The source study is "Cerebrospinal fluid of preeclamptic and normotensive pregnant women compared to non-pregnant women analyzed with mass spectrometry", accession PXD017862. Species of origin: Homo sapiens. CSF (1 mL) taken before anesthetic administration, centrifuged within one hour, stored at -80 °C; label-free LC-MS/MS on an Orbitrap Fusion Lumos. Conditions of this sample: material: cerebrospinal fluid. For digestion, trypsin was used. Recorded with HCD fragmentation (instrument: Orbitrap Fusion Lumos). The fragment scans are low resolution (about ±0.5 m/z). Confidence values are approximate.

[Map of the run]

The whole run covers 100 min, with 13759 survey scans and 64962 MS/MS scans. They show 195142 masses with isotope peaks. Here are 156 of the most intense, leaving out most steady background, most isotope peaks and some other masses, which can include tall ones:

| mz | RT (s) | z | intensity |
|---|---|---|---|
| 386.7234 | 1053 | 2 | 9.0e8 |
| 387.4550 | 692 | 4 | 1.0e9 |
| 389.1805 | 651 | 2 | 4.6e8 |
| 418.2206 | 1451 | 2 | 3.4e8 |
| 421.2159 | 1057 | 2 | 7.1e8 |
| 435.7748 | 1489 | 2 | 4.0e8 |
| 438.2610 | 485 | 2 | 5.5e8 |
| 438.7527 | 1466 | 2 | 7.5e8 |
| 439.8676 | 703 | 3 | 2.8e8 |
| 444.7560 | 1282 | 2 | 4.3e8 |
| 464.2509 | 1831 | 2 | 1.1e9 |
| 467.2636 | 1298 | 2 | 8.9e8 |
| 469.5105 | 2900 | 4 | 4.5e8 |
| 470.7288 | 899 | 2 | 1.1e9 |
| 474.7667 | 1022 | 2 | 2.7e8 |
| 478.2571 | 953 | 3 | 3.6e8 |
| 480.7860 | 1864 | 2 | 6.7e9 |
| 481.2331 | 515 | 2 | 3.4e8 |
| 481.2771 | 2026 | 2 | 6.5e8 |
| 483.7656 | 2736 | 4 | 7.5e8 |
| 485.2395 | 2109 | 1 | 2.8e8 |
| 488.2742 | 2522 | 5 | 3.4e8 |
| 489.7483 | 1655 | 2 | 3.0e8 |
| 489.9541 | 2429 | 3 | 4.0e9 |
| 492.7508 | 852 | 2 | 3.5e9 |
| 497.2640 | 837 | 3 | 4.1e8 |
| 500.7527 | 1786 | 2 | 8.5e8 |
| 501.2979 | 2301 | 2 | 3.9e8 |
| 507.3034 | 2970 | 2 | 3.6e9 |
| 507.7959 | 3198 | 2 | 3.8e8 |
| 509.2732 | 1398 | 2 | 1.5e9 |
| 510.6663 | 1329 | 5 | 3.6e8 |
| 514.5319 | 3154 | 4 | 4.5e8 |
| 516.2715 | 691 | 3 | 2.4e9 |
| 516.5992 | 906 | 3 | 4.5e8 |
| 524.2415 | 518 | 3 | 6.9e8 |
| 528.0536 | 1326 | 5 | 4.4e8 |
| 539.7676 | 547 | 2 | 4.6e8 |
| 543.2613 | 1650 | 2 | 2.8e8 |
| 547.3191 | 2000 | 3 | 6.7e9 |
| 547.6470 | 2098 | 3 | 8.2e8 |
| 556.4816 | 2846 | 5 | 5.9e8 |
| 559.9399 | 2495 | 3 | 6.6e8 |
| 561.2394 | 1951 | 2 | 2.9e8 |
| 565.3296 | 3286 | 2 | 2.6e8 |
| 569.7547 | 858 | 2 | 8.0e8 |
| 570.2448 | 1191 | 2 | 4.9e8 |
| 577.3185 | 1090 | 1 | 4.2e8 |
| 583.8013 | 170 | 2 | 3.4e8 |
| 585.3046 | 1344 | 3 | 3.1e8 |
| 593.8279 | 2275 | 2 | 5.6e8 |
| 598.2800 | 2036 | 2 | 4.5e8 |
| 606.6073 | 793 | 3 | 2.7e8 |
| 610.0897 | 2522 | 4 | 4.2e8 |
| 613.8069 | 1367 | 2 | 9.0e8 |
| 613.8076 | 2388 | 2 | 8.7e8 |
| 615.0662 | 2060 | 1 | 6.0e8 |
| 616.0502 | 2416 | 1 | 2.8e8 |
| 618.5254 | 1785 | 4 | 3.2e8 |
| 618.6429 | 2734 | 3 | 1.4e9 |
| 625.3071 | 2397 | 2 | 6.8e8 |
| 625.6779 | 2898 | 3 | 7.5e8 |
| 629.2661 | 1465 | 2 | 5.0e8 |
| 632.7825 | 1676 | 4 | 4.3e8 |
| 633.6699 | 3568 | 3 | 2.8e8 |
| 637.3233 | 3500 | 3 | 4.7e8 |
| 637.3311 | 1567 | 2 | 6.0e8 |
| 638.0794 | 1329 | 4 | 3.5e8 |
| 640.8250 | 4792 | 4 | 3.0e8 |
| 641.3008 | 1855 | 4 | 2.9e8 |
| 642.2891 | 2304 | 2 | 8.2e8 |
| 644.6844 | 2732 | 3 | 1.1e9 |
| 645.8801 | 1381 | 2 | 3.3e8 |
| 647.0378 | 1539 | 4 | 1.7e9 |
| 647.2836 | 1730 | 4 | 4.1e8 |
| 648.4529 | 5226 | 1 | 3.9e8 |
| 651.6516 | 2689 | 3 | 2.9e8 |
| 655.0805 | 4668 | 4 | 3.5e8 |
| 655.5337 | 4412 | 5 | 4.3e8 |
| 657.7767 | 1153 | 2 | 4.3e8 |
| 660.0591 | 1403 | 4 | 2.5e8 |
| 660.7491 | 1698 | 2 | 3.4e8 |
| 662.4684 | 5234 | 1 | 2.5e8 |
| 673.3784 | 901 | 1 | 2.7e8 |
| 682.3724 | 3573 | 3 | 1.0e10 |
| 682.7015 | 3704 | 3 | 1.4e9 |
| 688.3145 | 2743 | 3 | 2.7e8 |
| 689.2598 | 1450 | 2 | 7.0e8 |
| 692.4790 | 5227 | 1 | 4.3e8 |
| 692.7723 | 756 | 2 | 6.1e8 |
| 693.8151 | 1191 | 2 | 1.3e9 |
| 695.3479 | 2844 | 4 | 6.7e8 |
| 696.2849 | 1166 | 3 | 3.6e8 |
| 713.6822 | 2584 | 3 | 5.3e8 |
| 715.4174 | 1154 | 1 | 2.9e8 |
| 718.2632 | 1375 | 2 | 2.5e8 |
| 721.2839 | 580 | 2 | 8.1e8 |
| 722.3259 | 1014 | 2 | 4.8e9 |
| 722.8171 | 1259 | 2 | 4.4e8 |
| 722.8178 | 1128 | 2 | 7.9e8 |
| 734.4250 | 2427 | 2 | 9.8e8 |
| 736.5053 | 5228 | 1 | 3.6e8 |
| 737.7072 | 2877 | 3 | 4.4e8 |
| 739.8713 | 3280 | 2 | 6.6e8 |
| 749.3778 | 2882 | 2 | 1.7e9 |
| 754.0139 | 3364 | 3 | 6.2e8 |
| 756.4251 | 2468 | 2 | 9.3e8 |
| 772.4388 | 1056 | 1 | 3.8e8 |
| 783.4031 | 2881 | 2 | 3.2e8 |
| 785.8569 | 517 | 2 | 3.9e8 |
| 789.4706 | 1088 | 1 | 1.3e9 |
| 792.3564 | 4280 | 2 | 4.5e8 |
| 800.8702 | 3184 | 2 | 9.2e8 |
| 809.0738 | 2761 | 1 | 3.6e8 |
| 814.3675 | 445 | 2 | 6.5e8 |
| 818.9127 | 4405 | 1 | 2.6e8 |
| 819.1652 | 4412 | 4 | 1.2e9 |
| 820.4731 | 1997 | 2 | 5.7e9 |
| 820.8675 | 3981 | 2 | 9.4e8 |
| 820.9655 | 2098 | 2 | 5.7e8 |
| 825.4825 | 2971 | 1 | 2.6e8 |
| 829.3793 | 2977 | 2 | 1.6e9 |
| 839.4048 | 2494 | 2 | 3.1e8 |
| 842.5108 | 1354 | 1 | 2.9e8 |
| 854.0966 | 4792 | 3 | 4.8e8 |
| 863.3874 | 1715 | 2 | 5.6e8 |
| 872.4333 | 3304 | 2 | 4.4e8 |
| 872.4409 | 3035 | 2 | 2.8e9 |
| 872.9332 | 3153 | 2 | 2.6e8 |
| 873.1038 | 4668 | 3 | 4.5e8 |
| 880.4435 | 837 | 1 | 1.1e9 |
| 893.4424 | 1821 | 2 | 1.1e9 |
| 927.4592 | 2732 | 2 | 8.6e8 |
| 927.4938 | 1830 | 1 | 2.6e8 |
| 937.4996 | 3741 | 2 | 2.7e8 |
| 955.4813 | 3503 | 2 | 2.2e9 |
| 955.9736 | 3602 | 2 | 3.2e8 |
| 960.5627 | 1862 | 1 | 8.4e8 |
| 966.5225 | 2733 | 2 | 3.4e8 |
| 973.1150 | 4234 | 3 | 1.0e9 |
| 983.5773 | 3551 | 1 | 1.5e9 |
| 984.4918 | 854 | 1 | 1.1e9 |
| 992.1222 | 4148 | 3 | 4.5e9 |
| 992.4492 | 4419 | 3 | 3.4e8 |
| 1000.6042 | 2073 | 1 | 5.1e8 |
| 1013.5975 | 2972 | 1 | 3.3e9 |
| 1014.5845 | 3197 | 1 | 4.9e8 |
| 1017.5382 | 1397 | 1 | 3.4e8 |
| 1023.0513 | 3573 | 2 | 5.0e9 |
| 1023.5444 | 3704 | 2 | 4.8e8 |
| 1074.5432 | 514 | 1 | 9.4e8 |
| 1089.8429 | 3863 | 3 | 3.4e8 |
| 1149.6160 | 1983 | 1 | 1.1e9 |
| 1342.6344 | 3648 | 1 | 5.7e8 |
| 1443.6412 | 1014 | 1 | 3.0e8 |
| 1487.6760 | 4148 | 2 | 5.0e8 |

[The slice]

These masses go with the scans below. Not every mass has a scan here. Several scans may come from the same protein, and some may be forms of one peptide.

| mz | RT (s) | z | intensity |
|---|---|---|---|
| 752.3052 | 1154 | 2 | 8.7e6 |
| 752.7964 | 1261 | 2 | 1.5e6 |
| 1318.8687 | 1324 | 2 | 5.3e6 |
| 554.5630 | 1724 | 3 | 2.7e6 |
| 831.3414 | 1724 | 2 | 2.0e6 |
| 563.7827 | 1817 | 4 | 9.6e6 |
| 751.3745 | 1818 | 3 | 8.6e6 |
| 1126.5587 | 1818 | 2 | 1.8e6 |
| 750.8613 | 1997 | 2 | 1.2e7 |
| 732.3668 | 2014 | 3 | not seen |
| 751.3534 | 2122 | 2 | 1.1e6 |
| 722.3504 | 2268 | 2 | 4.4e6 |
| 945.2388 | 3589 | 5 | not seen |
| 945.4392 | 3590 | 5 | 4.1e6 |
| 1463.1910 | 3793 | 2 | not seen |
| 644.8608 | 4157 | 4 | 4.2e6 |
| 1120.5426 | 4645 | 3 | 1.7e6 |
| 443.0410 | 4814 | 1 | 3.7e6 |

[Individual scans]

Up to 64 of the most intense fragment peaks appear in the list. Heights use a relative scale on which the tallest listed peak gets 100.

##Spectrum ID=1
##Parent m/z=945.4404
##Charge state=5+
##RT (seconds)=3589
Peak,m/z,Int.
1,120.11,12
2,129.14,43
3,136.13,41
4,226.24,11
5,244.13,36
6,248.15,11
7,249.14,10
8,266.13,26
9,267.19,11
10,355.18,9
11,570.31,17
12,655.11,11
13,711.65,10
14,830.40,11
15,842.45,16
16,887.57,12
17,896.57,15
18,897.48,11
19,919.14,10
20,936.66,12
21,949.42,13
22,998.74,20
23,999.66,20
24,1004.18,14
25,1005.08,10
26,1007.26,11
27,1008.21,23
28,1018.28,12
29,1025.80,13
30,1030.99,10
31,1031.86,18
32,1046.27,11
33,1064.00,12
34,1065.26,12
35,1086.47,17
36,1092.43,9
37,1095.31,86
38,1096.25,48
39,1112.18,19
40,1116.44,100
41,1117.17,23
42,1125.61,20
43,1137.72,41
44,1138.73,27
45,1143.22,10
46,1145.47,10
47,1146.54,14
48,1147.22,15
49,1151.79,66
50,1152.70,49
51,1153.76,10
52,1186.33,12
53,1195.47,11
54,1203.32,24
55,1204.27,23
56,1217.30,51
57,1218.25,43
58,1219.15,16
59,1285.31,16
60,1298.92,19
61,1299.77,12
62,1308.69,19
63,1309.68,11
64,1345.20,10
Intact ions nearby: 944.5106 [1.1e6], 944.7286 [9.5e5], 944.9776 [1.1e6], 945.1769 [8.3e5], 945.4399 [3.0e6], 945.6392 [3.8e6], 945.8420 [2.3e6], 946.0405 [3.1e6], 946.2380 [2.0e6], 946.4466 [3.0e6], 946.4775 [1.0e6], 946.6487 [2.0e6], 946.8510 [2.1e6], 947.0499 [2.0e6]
Fragment assignments:
244.13: y2 +PK
830.40: y7
1308.69: y11
842.45: y14^2+ +FDL
1064.00: y18^2+
1145.47: y19^2+ +Y
949.42: b8
936.66: b16^2+
1018.28: b17^2+ +Y
1095.31: b19^2+ +PG
1151.79: b20^2+ +I
1217.30: b21^2+ +M
1298.92: b22^2+ +Y
129.14: y1-18
226.24: y2-18
355.18: y3-18
120.11: Imm-F
136.13: Imm-Y
1309.68: y11 isotope
Putative peptide: TNTFRPTMPEEVTRPNYPGIMYLQSDFDLGC[+57.0215]TC[+57.0215]DDKVEPK selected as M+1
Confidence: 0.90
Protein: Autotaxin (ENPP2, Q13822)

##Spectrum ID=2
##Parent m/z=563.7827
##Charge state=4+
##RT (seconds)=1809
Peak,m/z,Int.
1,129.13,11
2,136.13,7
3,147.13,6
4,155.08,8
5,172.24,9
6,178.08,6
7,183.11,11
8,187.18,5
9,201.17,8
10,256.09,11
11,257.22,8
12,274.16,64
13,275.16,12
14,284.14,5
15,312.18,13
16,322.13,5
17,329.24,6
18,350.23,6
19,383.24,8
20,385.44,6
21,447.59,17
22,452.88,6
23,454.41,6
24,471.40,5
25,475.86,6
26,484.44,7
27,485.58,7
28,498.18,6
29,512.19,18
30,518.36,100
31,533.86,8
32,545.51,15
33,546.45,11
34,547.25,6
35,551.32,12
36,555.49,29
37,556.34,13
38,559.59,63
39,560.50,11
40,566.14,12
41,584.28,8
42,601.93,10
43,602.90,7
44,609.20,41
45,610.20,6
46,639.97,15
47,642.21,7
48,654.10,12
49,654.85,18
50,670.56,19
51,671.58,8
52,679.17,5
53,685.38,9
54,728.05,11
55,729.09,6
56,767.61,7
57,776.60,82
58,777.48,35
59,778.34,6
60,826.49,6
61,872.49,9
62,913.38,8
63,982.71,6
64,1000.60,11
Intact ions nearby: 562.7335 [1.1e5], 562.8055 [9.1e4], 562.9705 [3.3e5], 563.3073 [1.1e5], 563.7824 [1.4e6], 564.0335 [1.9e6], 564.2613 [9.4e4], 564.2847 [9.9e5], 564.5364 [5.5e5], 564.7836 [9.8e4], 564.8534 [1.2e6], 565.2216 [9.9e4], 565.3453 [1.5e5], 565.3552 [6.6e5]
Fragment assignments:
274.16: y2 +VR
601.93: y10^2+
670.56: y11^2+ +H
447.59: y11^3+
728.05: y12^2+ +D
776.60: y13^2+ +P
518.36: y13^3+
551.32: y14^3+ +V
609.20: y16^3+ +SS
685.38: y18^3+ +EV
329.24: b3 +QAE
913.38: b9
256.09: y2-18
183.11: b2-17
312.18: b3-17
498.18: b5-17
584.28: b6-18
172.24: a2
559.59: prec-18^4+
Putative peptide: QAEVSSVPDHLTSC[+57.0215]VRPDVR
Confidence: 0.99
Protein: Autotaxin (ENPP2, Q13822)

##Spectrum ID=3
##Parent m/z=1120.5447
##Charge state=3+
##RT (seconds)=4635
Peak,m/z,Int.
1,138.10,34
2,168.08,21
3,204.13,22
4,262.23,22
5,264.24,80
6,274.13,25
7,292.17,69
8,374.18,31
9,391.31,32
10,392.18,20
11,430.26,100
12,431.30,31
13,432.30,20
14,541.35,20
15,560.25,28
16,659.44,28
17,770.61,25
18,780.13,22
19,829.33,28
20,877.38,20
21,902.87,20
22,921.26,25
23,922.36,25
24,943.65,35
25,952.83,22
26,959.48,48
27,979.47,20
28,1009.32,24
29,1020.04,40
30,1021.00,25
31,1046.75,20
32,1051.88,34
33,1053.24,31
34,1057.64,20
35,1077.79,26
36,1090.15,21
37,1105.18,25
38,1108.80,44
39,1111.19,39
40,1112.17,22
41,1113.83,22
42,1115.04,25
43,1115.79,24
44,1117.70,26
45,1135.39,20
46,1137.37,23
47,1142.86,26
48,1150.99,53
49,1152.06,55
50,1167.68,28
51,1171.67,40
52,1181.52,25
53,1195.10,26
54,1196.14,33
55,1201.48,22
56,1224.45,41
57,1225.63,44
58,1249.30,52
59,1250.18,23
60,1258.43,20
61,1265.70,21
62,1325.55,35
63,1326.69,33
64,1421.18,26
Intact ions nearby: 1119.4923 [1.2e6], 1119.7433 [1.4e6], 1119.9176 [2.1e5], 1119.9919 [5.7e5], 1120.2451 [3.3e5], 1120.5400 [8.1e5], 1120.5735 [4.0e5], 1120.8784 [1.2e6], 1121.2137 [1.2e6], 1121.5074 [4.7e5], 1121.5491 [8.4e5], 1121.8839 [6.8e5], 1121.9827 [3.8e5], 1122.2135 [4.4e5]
Fragment assignments:
262.23: y2 +DK
430.26: y4 +PA
659.44: y6 +TQ
921.26: y8 +DF
1137.37: y10 +CL
1224.45: y11 +S
1325.55: y12 +T
1051.88: y18^2+
1150.99: y20^2+ +PT
1421.18: y26^2+
292.17: b2 +QY
391.31: b3 +V
780.13: b14^2+
541.35: y5-17
274.13: b2-18
560.25: b5-17
1009.32: b18-18^2+
264.24: a2
431.30: y4 isotope
1326.69: y12 isotope
Putative peptide: QYVEGSSIPVPTHYYSIITSCLDFTQPADK
Confidence: 0.90
Protein: Autotaxin (ENPP2, Q13822)

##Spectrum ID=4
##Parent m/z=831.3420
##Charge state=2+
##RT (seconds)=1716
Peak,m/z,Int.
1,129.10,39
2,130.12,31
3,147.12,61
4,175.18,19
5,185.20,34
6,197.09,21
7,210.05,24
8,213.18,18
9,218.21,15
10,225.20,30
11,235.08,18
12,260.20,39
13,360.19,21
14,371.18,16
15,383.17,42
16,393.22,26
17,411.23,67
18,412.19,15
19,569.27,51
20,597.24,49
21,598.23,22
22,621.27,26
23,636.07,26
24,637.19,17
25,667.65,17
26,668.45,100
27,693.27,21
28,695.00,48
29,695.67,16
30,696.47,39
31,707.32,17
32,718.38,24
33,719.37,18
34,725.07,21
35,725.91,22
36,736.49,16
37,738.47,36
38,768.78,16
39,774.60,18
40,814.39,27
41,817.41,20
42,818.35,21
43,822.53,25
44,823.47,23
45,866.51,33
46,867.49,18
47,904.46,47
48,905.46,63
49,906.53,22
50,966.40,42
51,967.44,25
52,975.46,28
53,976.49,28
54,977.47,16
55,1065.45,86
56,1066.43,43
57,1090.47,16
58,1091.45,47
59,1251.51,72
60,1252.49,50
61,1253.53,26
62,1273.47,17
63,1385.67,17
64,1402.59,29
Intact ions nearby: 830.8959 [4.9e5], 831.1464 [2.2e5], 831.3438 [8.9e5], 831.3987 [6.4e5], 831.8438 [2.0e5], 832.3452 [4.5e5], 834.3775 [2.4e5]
Fragment assignments:
147.12: y1 +K
260.20: y2 +I
621.27: y5 +CEE
966.40: y8 +DDD
1065.45: y9 +V
1251.51: y10 +W
695.00: y11^2+ +H
738.47: y12^2+ +S
411.23: b4
597.24: b5 +W
696.47: b6 +V
1273.47: b11
1402.59: b12 +E
129.10: y1-18
371.18: y3-18
718.38: y6-18
393.22: b4-18
383.17: a4
569.27: a5
822.53: prec-18^2+
412.19: b4 isotope
598.23: b5 isotope
967.44: y8 isotope
1066.43: y9 isotope
1252.49: y10 isotope
Putative peptide: GESHWVDDDCEEIK
Confidence: 0.99
Protein: Autotaxin (ENPP2, Q13822)

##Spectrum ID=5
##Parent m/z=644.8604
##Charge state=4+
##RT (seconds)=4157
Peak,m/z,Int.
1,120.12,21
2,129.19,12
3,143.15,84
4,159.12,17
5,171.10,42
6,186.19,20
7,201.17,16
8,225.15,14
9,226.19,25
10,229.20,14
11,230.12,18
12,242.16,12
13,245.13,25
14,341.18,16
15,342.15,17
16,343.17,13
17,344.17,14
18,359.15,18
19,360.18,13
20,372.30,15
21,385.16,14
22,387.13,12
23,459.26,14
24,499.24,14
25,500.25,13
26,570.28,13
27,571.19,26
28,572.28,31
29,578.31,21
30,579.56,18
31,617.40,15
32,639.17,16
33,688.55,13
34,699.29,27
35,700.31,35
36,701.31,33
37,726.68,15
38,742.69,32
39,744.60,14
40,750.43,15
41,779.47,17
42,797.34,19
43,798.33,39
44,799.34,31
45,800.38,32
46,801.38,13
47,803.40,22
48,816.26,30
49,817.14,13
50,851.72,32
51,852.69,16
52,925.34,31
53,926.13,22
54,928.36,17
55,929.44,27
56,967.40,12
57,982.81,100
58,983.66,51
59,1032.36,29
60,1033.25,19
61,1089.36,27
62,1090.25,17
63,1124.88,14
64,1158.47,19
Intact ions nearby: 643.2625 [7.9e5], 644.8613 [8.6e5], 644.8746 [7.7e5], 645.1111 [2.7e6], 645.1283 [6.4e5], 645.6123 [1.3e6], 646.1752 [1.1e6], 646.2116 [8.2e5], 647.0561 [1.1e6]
Fragment assignments:
372.30: y3 +PKK
459.26: y4 +S
230.12: y4^2+
572.28: y5 +L
699.29: y12^2+
816.26: y14^2+ +FS
851.72: y15^2+ +A
925.34: y16^2+ +F
982.81: y17^2+ +D
1032.36: y18^2+ +V
688.55: y18^3+
1089.36: y19^2+ +N
726.68: y19^3+
1124.88: y20^2+ +A
171.10: b2 +GL
242.16: b3 +A
967.40: b18^2+
928.36: b10-18
929.44: b10-17
143.15: a2
742.69: y13^2+ or y7
120.12: Imm-F
Putative peptide: GLASANVDFAFSLYKHLVALSPKK
Confidence: 0.99
Protein: Corticosteroid-binding globulin (SERPINA6, P08185)

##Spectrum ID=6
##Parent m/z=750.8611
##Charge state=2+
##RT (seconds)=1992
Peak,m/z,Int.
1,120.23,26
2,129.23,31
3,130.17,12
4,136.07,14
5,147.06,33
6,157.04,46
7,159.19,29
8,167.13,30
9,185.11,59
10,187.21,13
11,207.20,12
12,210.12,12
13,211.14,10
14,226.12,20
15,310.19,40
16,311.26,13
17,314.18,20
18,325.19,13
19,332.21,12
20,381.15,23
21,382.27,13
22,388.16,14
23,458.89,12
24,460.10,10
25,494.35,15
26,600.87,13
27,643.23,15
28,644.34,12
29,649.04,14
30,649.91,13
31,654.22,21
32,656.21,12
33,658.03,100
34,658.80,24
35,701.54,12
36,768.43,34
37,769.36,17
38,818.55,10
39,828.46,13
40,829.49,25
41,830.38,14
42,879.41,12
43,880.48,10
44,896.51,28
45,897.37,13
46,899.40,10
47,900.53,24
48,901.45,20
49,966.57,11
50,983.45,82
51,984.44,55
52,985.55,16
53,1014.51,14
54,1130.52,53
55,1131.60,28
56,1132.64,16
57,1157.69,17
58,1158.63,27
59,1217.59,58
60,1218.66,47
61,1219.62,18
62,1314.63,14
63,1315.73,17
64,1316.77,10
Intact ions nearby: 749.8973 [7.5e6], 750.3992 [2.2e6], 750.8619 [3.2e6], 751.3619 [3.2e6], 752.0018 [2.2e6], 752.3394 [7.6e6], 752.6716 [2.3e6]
Fragment assignments:
147.06: y1 +K
310.19: y2 +Y
381.15: y3 +A
494.35: y4 +L
654.22: y5 +C[+57.0215]
768.43: y6 +N
896.51: y7 +Q
983.45: y8 +S
1130.52: y9 +F
1217.59: y10 +S
1314.63: y11 +P
658.03: y11^2+
701.54: y12^2+ +S
187.21: b2 +VS
129.23: y1-18
879.41: y7-17
159.19: a2
136.07: Imm-Y
769.36: y6 isotope
897.37: y7 isotope
984.44: y8 isotope
1131.60: y9 isotope
1218.66: y10 isotope
Putative peptide: VSPSFSQNC[+57.0215]LAYK
Confidence: 0.99
Protein: Autotaxin (ENPP2, Q13822)

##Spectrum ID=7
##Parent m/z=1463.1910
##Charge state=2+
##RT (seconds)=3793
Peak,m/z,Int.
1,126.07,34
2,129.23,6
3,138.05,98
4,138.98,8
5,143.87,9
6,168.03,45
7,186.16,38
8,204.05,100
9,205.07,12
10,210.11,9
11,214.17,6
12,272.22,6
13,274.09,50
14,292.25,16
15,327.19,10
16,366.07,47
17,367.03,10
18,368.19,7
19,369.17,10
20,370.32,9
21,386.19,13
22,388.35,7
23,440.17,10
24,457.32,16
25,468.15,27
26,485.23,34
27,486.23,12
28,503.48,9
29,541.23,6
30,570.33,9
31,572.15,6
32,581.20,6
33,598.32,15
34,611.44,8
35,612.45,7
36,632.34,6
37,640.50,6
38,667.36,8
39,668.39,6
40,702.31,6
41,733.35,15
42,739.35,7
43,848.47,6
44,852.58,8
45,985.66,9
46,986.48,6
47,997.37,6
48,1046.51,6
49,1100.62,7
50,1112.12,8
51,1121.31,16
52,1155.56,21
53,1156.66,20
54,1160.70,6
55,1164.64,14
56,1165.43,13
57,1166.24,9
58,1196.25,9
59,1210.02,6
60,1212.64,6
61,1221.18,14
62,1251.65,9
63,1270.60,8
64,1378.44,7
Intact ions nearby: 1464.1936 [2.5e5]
Fragment assignments:
388.35: y3 +KIK
503.48: y4 +D
632.34: y5 +E
733.35: y6 +T
848.47: y7 +D
985.66: y8 +H
1155.56: y10 +GL
1270.60: y11 +D
1121.31: y19^2+
1164.64: y20^2+ +S
1221.18: y21^2+ +I
272.22: b3 +N[+0.9840]GV
386.19: b4 +N
485.23: b5 +V
598.32: b6 +I
129.23: y1-18
1112.12: y19-18^2+
369.17: b4-17
468.15: b5-17
581.20: b6-17
667.36: b7-18
457.32: a5
570.33: a6
486.23: b5 isotope
986.48: y8 isotope
Putative peptide: N[+0.9840]GVNVISGPIFDYDYDGLHDTEDKIK
Confidence: 0.85
Competing matches: something unlisted, probability 0.15
Protein: Autotaxin (ENPP2, Q13822)

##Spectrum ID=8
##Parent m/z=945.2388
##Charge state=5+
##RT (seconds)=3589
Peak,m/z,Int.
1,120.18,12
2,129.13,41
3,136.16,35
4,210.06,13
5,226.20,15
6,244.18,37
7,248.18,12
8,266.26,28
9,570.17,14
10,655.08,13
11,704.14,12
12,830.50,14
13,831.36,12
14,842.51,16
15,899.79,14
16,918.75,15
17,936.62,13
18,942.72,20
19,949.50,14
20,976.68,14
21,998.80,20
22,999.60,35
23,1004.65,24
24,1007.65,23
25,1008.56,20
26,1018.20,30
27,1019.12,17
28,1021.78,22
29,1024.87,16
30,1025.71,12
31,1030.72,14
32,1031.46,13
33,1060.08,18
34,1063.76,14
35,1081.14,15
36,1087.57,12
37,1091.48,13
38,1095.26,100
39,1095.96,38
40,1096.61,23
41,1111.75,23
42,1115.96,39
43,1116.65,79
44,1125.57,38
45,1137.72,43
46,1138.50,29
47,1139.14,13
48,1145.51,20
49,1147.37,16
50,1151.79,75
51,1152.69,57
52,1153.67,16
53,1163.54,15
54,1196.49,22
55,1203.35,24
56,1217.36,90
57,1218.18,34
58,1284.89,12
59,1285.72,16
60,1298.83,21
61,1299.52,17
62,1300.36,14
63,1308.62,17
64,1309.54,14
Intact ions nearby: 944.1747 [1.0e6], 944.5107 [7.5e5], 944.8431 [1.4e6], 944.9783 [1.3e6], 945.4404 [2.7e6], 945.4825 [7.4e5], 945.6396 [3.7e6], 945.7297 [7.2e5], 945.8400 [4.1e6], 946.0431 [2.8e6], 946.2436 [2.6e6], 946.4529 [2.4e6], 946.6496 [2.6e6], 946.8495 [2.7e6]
Fragment assignments:
244.18: y2 +PK
830.50: y7
1091.48: y9 +TC[+57.0215]
1308.62: y11 +GC[+57.0215]
655.08: y11^2+
842.51: y14^2+ +FDL
1007.65: y17^2+ +QSD
1145.51: y19^2+ +YL
1021.78: y26^3+
949.50: b8
936.62: b16^2+
1018.20: b17^2+ +Y
1095.26: b19^2+ +PG
1151.79: b20^2+ +I
1217.36: b21^2+ +M
1298.83: b22^2+ +Y
1139.14: b29^3+
129.13: y1-18
226.20: y2-18
120.18: Imm-F
136.16: Imm-Y
1309.54: y11 isotope
Putative peptide: TNTFRPTMPEEVTRPNYPGIMYLQSDFDLGC[+57.0215]TC[+57.0215]DDKVEPK
Confidence: 0.90
Protein: Autotaxin (ENPP2, Q13822)

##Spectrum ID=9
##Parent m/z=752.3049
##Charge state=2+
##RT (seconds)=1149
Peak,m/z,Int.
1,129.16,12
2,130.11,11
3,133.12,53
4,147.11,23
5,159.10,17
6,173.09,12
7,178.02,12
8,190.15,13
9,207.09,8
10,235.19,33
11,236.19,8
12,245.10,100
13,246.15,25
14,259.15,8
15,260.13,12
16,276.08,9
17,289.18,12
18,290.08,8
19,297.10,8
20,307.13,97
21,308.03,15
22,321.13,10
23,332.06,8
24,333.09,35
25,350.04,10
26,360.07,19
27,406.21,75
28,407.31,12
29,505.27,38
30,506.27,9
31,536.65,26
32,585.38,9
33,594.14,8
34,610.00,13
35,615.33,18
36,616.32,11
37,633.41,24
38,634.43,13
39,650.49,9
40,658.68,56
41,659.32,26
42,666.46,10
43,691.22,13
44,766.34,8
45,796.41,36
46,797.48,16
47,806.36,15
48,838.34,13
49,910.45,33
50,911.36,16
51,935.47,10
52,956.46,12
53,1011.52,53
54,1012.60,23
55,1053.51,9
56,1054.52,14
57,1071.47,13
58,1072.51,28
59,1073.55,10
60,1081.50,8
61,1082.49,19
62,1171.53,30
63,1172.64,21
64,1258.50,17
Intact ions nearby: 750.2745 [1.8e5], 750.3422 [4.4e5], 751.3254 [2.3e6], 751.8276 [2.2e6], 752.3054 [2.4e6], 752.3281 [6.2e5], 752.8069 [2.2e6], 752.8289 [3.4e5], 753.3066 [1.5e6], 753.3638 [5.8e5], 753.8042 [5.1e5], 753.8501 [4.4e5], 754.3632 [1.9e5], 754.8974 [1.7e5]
Fragment assignments:
147.11: y1 +K
307.13: y2 +C[+57.0215]
406.21: y3 +V
505.27: y4 +V
633.41: y5 +Q
796.41: y6 +Y
910.45: y7 +N
1011.52: y8 +T
1171.53: y9 +C[+57.0215]
666.46: y10^2+ +C[+57.0215]
173.09: b2 +GD
333.09: b3 +C[+57.0215]
594.14: b5 +C[+57.0215]T
129.16: y1-18
289.18: y2-18
615.33: y5-18
691.22: b6-17
1081.50: b9-17
407.31: y3 isotope
634.43: y5 isotope
797.48: y6 isotope
911.36: y7 isotope
1012.60: y8 isotope
1172.64: y9 isotope
Putative peptide: GDC[+57.0215]C[+57.0215]TNYQVVC[+57.0215]K
Confidence: 0.99
Protein: Autotaxin (ENPP2, Q13822)

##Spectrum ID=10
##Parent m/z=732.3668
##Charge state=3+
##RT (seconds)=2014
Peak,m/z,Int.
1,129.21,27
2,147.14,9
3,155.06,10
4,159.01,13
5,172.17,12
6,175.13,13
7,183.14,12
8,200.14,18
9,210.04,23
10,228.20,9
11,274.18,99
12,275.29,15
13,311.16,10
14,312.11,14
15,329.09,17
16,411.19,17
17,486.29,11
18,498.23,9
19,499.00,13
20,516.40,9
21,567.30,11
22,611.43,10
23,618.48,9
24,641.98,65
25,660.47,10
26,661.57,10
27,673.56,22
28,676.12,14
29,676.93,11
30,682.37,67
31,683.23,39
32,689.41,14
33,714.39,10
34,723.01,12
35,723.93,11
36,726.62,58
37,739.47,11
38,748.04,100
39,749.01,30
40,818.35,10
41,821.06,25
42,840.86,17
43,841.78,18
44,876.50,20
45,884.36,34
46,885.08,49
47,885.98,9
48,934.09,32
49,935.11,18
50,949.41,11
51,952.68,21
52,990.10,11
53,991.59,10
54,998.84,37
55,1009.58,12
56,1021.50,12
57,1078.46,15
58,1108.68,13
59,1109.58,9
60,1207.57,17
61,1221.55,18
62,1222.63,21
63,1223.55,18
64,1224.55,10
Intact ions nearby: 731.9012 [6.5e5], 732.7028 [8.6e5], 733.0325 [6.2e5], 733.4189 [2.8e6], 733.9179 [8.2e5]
Against scan 2, the neutral mass is about 57.02 Da lighter. Recurring here: that scan's b3 and y2. Shifted by that mass, divided by the ion's charge: scan 2's y11^2+ to 641.98, y13^2+ to 748.04, y13^3+ to 499.00.
Fragment assignments:
175.13: y1 +R
274.18: y2 +V
486.29: y4 +PD
641.98: y11^2+
748.04: y13^2+ +PD
499.00: y13^3+
840.86: y15^2+ +SV
884.36: y16^2+ +S
934.09: y17^2+ +V
998.84: y18^2+ +E
200.14: b2 +QA
329.09: b3 +E
183.14: b2-17
311.16: b3-18
312.11: b3-17
411.19: b4-17
498.23: b5-17
172.17: a2
726.62: prec-18^3+
Putative peptide: QAEVSSVPDHLTSCVRPDVR
Confidence: 0.99
Protein: Autotaxin (ENPP2, Q13822)

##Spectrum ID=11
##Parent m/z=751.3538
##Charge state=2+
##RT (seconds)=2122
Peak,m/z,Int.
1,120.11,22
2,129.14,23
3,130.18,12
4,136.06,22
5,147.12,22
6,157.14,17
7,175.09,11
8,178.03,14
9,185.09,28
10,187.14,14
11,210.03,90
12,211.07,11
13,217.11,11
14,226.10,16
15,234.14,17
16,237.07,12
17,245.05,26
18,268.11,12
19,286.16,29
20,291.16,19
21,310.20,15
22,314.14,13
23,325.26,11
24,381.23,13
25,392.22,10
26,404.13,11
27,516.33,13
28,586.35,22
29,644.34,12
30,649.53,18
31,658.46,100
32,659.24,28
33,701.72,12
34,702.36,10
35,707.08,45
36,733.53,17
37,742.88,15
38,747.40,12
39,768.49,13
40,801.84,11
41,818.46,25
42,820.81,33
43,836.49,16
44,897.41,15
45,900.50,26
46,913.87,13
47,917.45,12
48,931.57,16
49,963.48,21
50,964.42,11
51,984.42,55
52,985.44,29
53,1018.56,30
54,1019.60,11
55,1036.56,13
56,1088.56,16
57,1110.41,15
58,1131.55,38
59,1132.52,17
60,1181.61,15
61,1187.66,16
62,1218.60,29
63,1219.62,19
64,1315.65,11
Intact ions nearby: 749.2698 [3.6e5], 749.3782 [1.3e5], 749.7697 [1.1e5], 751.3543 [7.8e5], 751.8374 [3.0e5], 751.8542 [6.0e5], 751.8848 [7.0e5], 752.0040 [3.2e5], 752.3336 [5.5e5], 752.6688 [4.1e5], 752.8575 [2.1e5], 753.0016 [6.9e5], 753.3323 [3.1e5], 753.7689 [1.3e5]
Compared with scan 6, the neutral mass is about 0.99 Da heavier. Shared peaks include that scan's b2, y1, y2, y3, y6 and y11^2+.
Fragment assignments:
147.12: y1 +K
310.20: y2 +Y
381.23: y3 +A
768.49: y6 +NC[+57.0215]L
897.41: y7 +Q[+0.9840]
984.42: y8 +S
1131.55: y9 +F
1218.60: y10 +S
1315.65: y11 +P
658.46: y11^2+
187.14: b2 +VS
129.14: y1-18
120.11: Imm-F
136.06: Imm-Y
985.44: y8 isotope
1132.52: y9 isotope
1219.62: y10 isotope
Putative peptide: VSPSFSQ[+0.9840]NC[+57.0215]LAYK
Confidence: 0.95
Protein: Autotaxin (ENPP2, Q13822)

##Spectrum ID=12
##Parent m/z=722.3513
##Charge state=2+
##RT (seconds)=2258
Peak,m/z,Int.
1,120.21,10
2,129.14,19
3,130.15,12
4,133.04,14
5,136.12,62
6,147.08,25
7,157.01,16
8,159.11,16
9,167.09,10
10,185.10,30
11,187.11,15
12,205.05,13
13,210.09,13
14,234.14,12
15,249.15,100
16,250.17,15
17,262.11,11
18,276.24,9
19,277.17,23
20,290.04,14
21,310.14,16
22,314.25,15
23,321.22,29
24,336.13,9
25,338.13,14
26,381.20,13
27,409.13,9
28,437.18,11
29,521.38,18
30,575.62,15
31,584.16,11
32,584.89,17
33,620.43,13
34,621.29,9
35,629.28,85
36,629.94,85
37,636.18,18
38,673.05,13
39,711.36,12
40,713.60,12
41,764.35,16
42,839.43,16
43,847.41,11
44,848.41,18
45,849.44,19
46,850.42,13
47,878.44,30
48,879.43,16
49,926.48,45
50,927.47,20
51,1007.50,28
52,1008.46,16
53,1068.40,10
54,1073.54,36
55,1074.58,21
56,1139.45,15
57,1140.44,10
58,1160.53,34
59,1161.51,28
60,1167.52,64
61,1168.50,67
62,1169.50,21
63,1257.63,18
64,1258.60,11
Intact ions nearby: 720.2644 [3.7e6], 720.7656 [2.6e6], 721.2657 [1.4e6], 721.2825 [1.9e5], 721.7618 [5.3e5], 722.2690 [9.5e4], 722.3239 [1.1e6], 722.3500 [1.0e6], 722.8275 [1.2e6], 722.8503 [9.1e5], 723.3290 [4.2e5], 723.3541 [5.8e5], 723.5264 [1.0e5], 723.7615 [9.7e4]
Against scan 6, the neutral mass is about 57.02 Da lighter. Recurring here: that scan's b2, y1, y2 and y3. Shifted by that mass: scan 6's y6 to 711.36, y7 to 839.43, y8 to 926.48, y9 to 1073.54, y10 to 1160.53.
Fragment assignments:
147.08: y1 +K
310.14: y2 +Y
381.20: y3 +A
711.36: y6 +NCL
839.43: y7 +Q
926.48: y8 +S
1073.54: y9 +F
1160.53: y10 +S
1257.63: y11 +P
629.28: y11^2+
673.05: y12^2+ +S
187.11: b2 +VS
847.41: b8
129.14: y1-18
159.11: a2
713.60: prec-18^2+
120.21: Imm-F
136.12: Imm-Y
927.47: y8 isotope
1074.58: y9 isotope
1161.51: y10 isotope
1258.60: y11 isotope
Putative peptide: VSPSFSQNCLAYK
Confidence: 0.99
Protein: Autotaxin (ENPP2, Q13822)

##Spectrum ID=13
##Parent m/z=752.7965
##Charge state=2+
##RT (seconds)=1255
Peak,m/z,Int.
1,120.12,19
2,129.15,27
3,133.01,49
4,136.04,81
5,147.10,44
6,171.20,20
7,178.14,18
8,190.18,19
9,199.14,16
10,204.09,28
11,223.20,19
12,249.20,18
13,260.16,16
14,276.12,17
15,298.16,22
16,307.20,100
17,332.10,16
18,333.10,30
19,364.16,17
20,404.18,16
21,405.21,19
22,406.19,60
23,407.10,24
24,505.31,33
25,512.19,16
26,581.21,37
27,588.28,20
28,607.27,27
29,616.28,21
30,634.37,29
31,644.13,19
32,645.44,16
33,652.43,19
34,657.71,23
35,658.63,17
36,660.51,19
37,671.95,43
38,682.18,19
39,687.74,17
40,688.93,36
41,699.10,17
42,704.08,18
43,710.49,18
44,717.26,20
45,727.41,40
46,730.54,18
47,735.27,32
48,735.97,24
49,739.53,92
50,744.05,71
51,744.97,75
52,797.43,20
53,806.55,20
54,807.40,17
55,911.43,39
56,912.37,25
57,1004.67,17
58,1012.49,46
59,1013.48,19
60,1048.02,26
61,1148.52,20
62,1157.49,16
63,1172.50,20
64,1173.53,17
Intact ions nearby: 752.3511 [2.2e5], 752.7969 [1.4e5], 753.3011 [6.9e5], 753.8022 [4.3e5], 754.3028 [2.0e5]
Relative to scan 9, this peptide measures about 0.98 Da heavier. The peaks in common include that scan's b3, y1, y2, y3 and y4.
Fragment assignments:
147.10: y1 +K
307.20: y2 +C[+57.0215]
406.19: y3 +V
505.31: y4 +V
634.37: y5 +Q[+0.9840]
797.43: y6 +Y
911.43: y7 +N
1012.49: y8 +T
1172.50: y9 +C[+57.0215]
333.10: b3 +GDC[+57.0215]
129.15: y1-18
616.28: y5-18
744.05: prec-18^2+
136.04: Imm-Y
912.37: y7 isotope
1013.48: y8 isotope
1173.53: y9 isotope
Putative peptide: GDC[+57.0215]C[+57.0215]TNYQ[+0.9840]VVC[+57.0215]K
Confidence: 0.98
Protein: Autotaxin (ENPP2, Q13822)

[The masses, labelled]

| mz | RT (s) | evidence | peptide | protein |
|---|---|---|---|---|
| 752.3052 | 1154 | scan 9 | GDC[+57.0215]C[+57.0215]TNYQVVC[+57.0215]K | ENPP2 |
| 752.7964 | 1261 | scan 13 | GDC[+57.0215]C[+57.0215]TNYQ[+0.9840]VVC[+57.0215]K | ENPP2 |
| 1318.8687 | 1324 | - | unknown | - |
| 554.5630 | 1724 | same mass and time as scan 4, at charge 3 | GESHWVDDDCEEIK | ENPP2 |
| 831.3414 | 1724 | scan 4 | GESHWVDDDCEEIK | ENPP2 |
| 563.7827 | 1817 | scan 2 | QAEVSSVPDHLTSC[+57.0215]VRPDVR | ENPP2 |
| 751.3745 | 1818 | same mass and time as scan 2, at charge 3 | QAEVSSVPDHLTSC[+57.0215]VRPDVR | ENPP2 |
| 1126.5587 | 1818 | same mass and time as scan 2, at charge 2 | QAEVSSVPDHLTSC[+57.0215]VRPDVR | ENPP2 |
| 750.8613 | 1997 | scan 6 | VSPSFSQNC[+57.0215]LAYK | ENPP2 |
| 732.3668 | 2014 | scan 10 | QAEVSSVPDHLTSCVRPDVR | ENPP2 |
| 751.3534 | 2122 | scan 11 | VSPSFSQ[+0.9840]NC[+57.0215]LAYK | ENPP2 |
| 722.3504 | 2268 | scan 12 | VSPSFSQNCLAYK | ENPP2 |
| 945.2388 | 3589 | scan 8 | TNTFRPTMPEEVTRPNYPGIMYLQSDFDLGC[+57.0215]TC[+57.0215]DDKVEPK | ENPP2 |
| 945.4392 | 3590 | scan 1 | TNTFRPTMPEEVTRPNYPGIMYLQSDFDLGC[+57.0215]TC[+57.0215]DDKVEPK selected as M+1 | ENPP2 |
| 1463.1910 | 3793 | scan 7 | N[+0.9840]GVNVISGPIFDYDYDGLHDTEDKIK | ENPP2 |
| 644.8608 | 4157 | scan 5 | GLASANVDFAFSLYKHLVALSPKK | SERPINA6 |
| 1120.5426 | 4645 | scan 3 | QYVEGSSIPVPTHYYSIITSCLDFTQPADK | ENPP2 |
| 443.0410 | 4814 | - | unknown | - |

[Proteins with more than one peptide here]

- Scans 1, 2, 3, 4, 6, 7, 8, 9, 10, 11, 12 and 13: 7 peptides of Autotaxin (ENPP2, Q13822). These scans cover residues 128-153, 537-576, 639-671 and 729-784 of its 863 residues.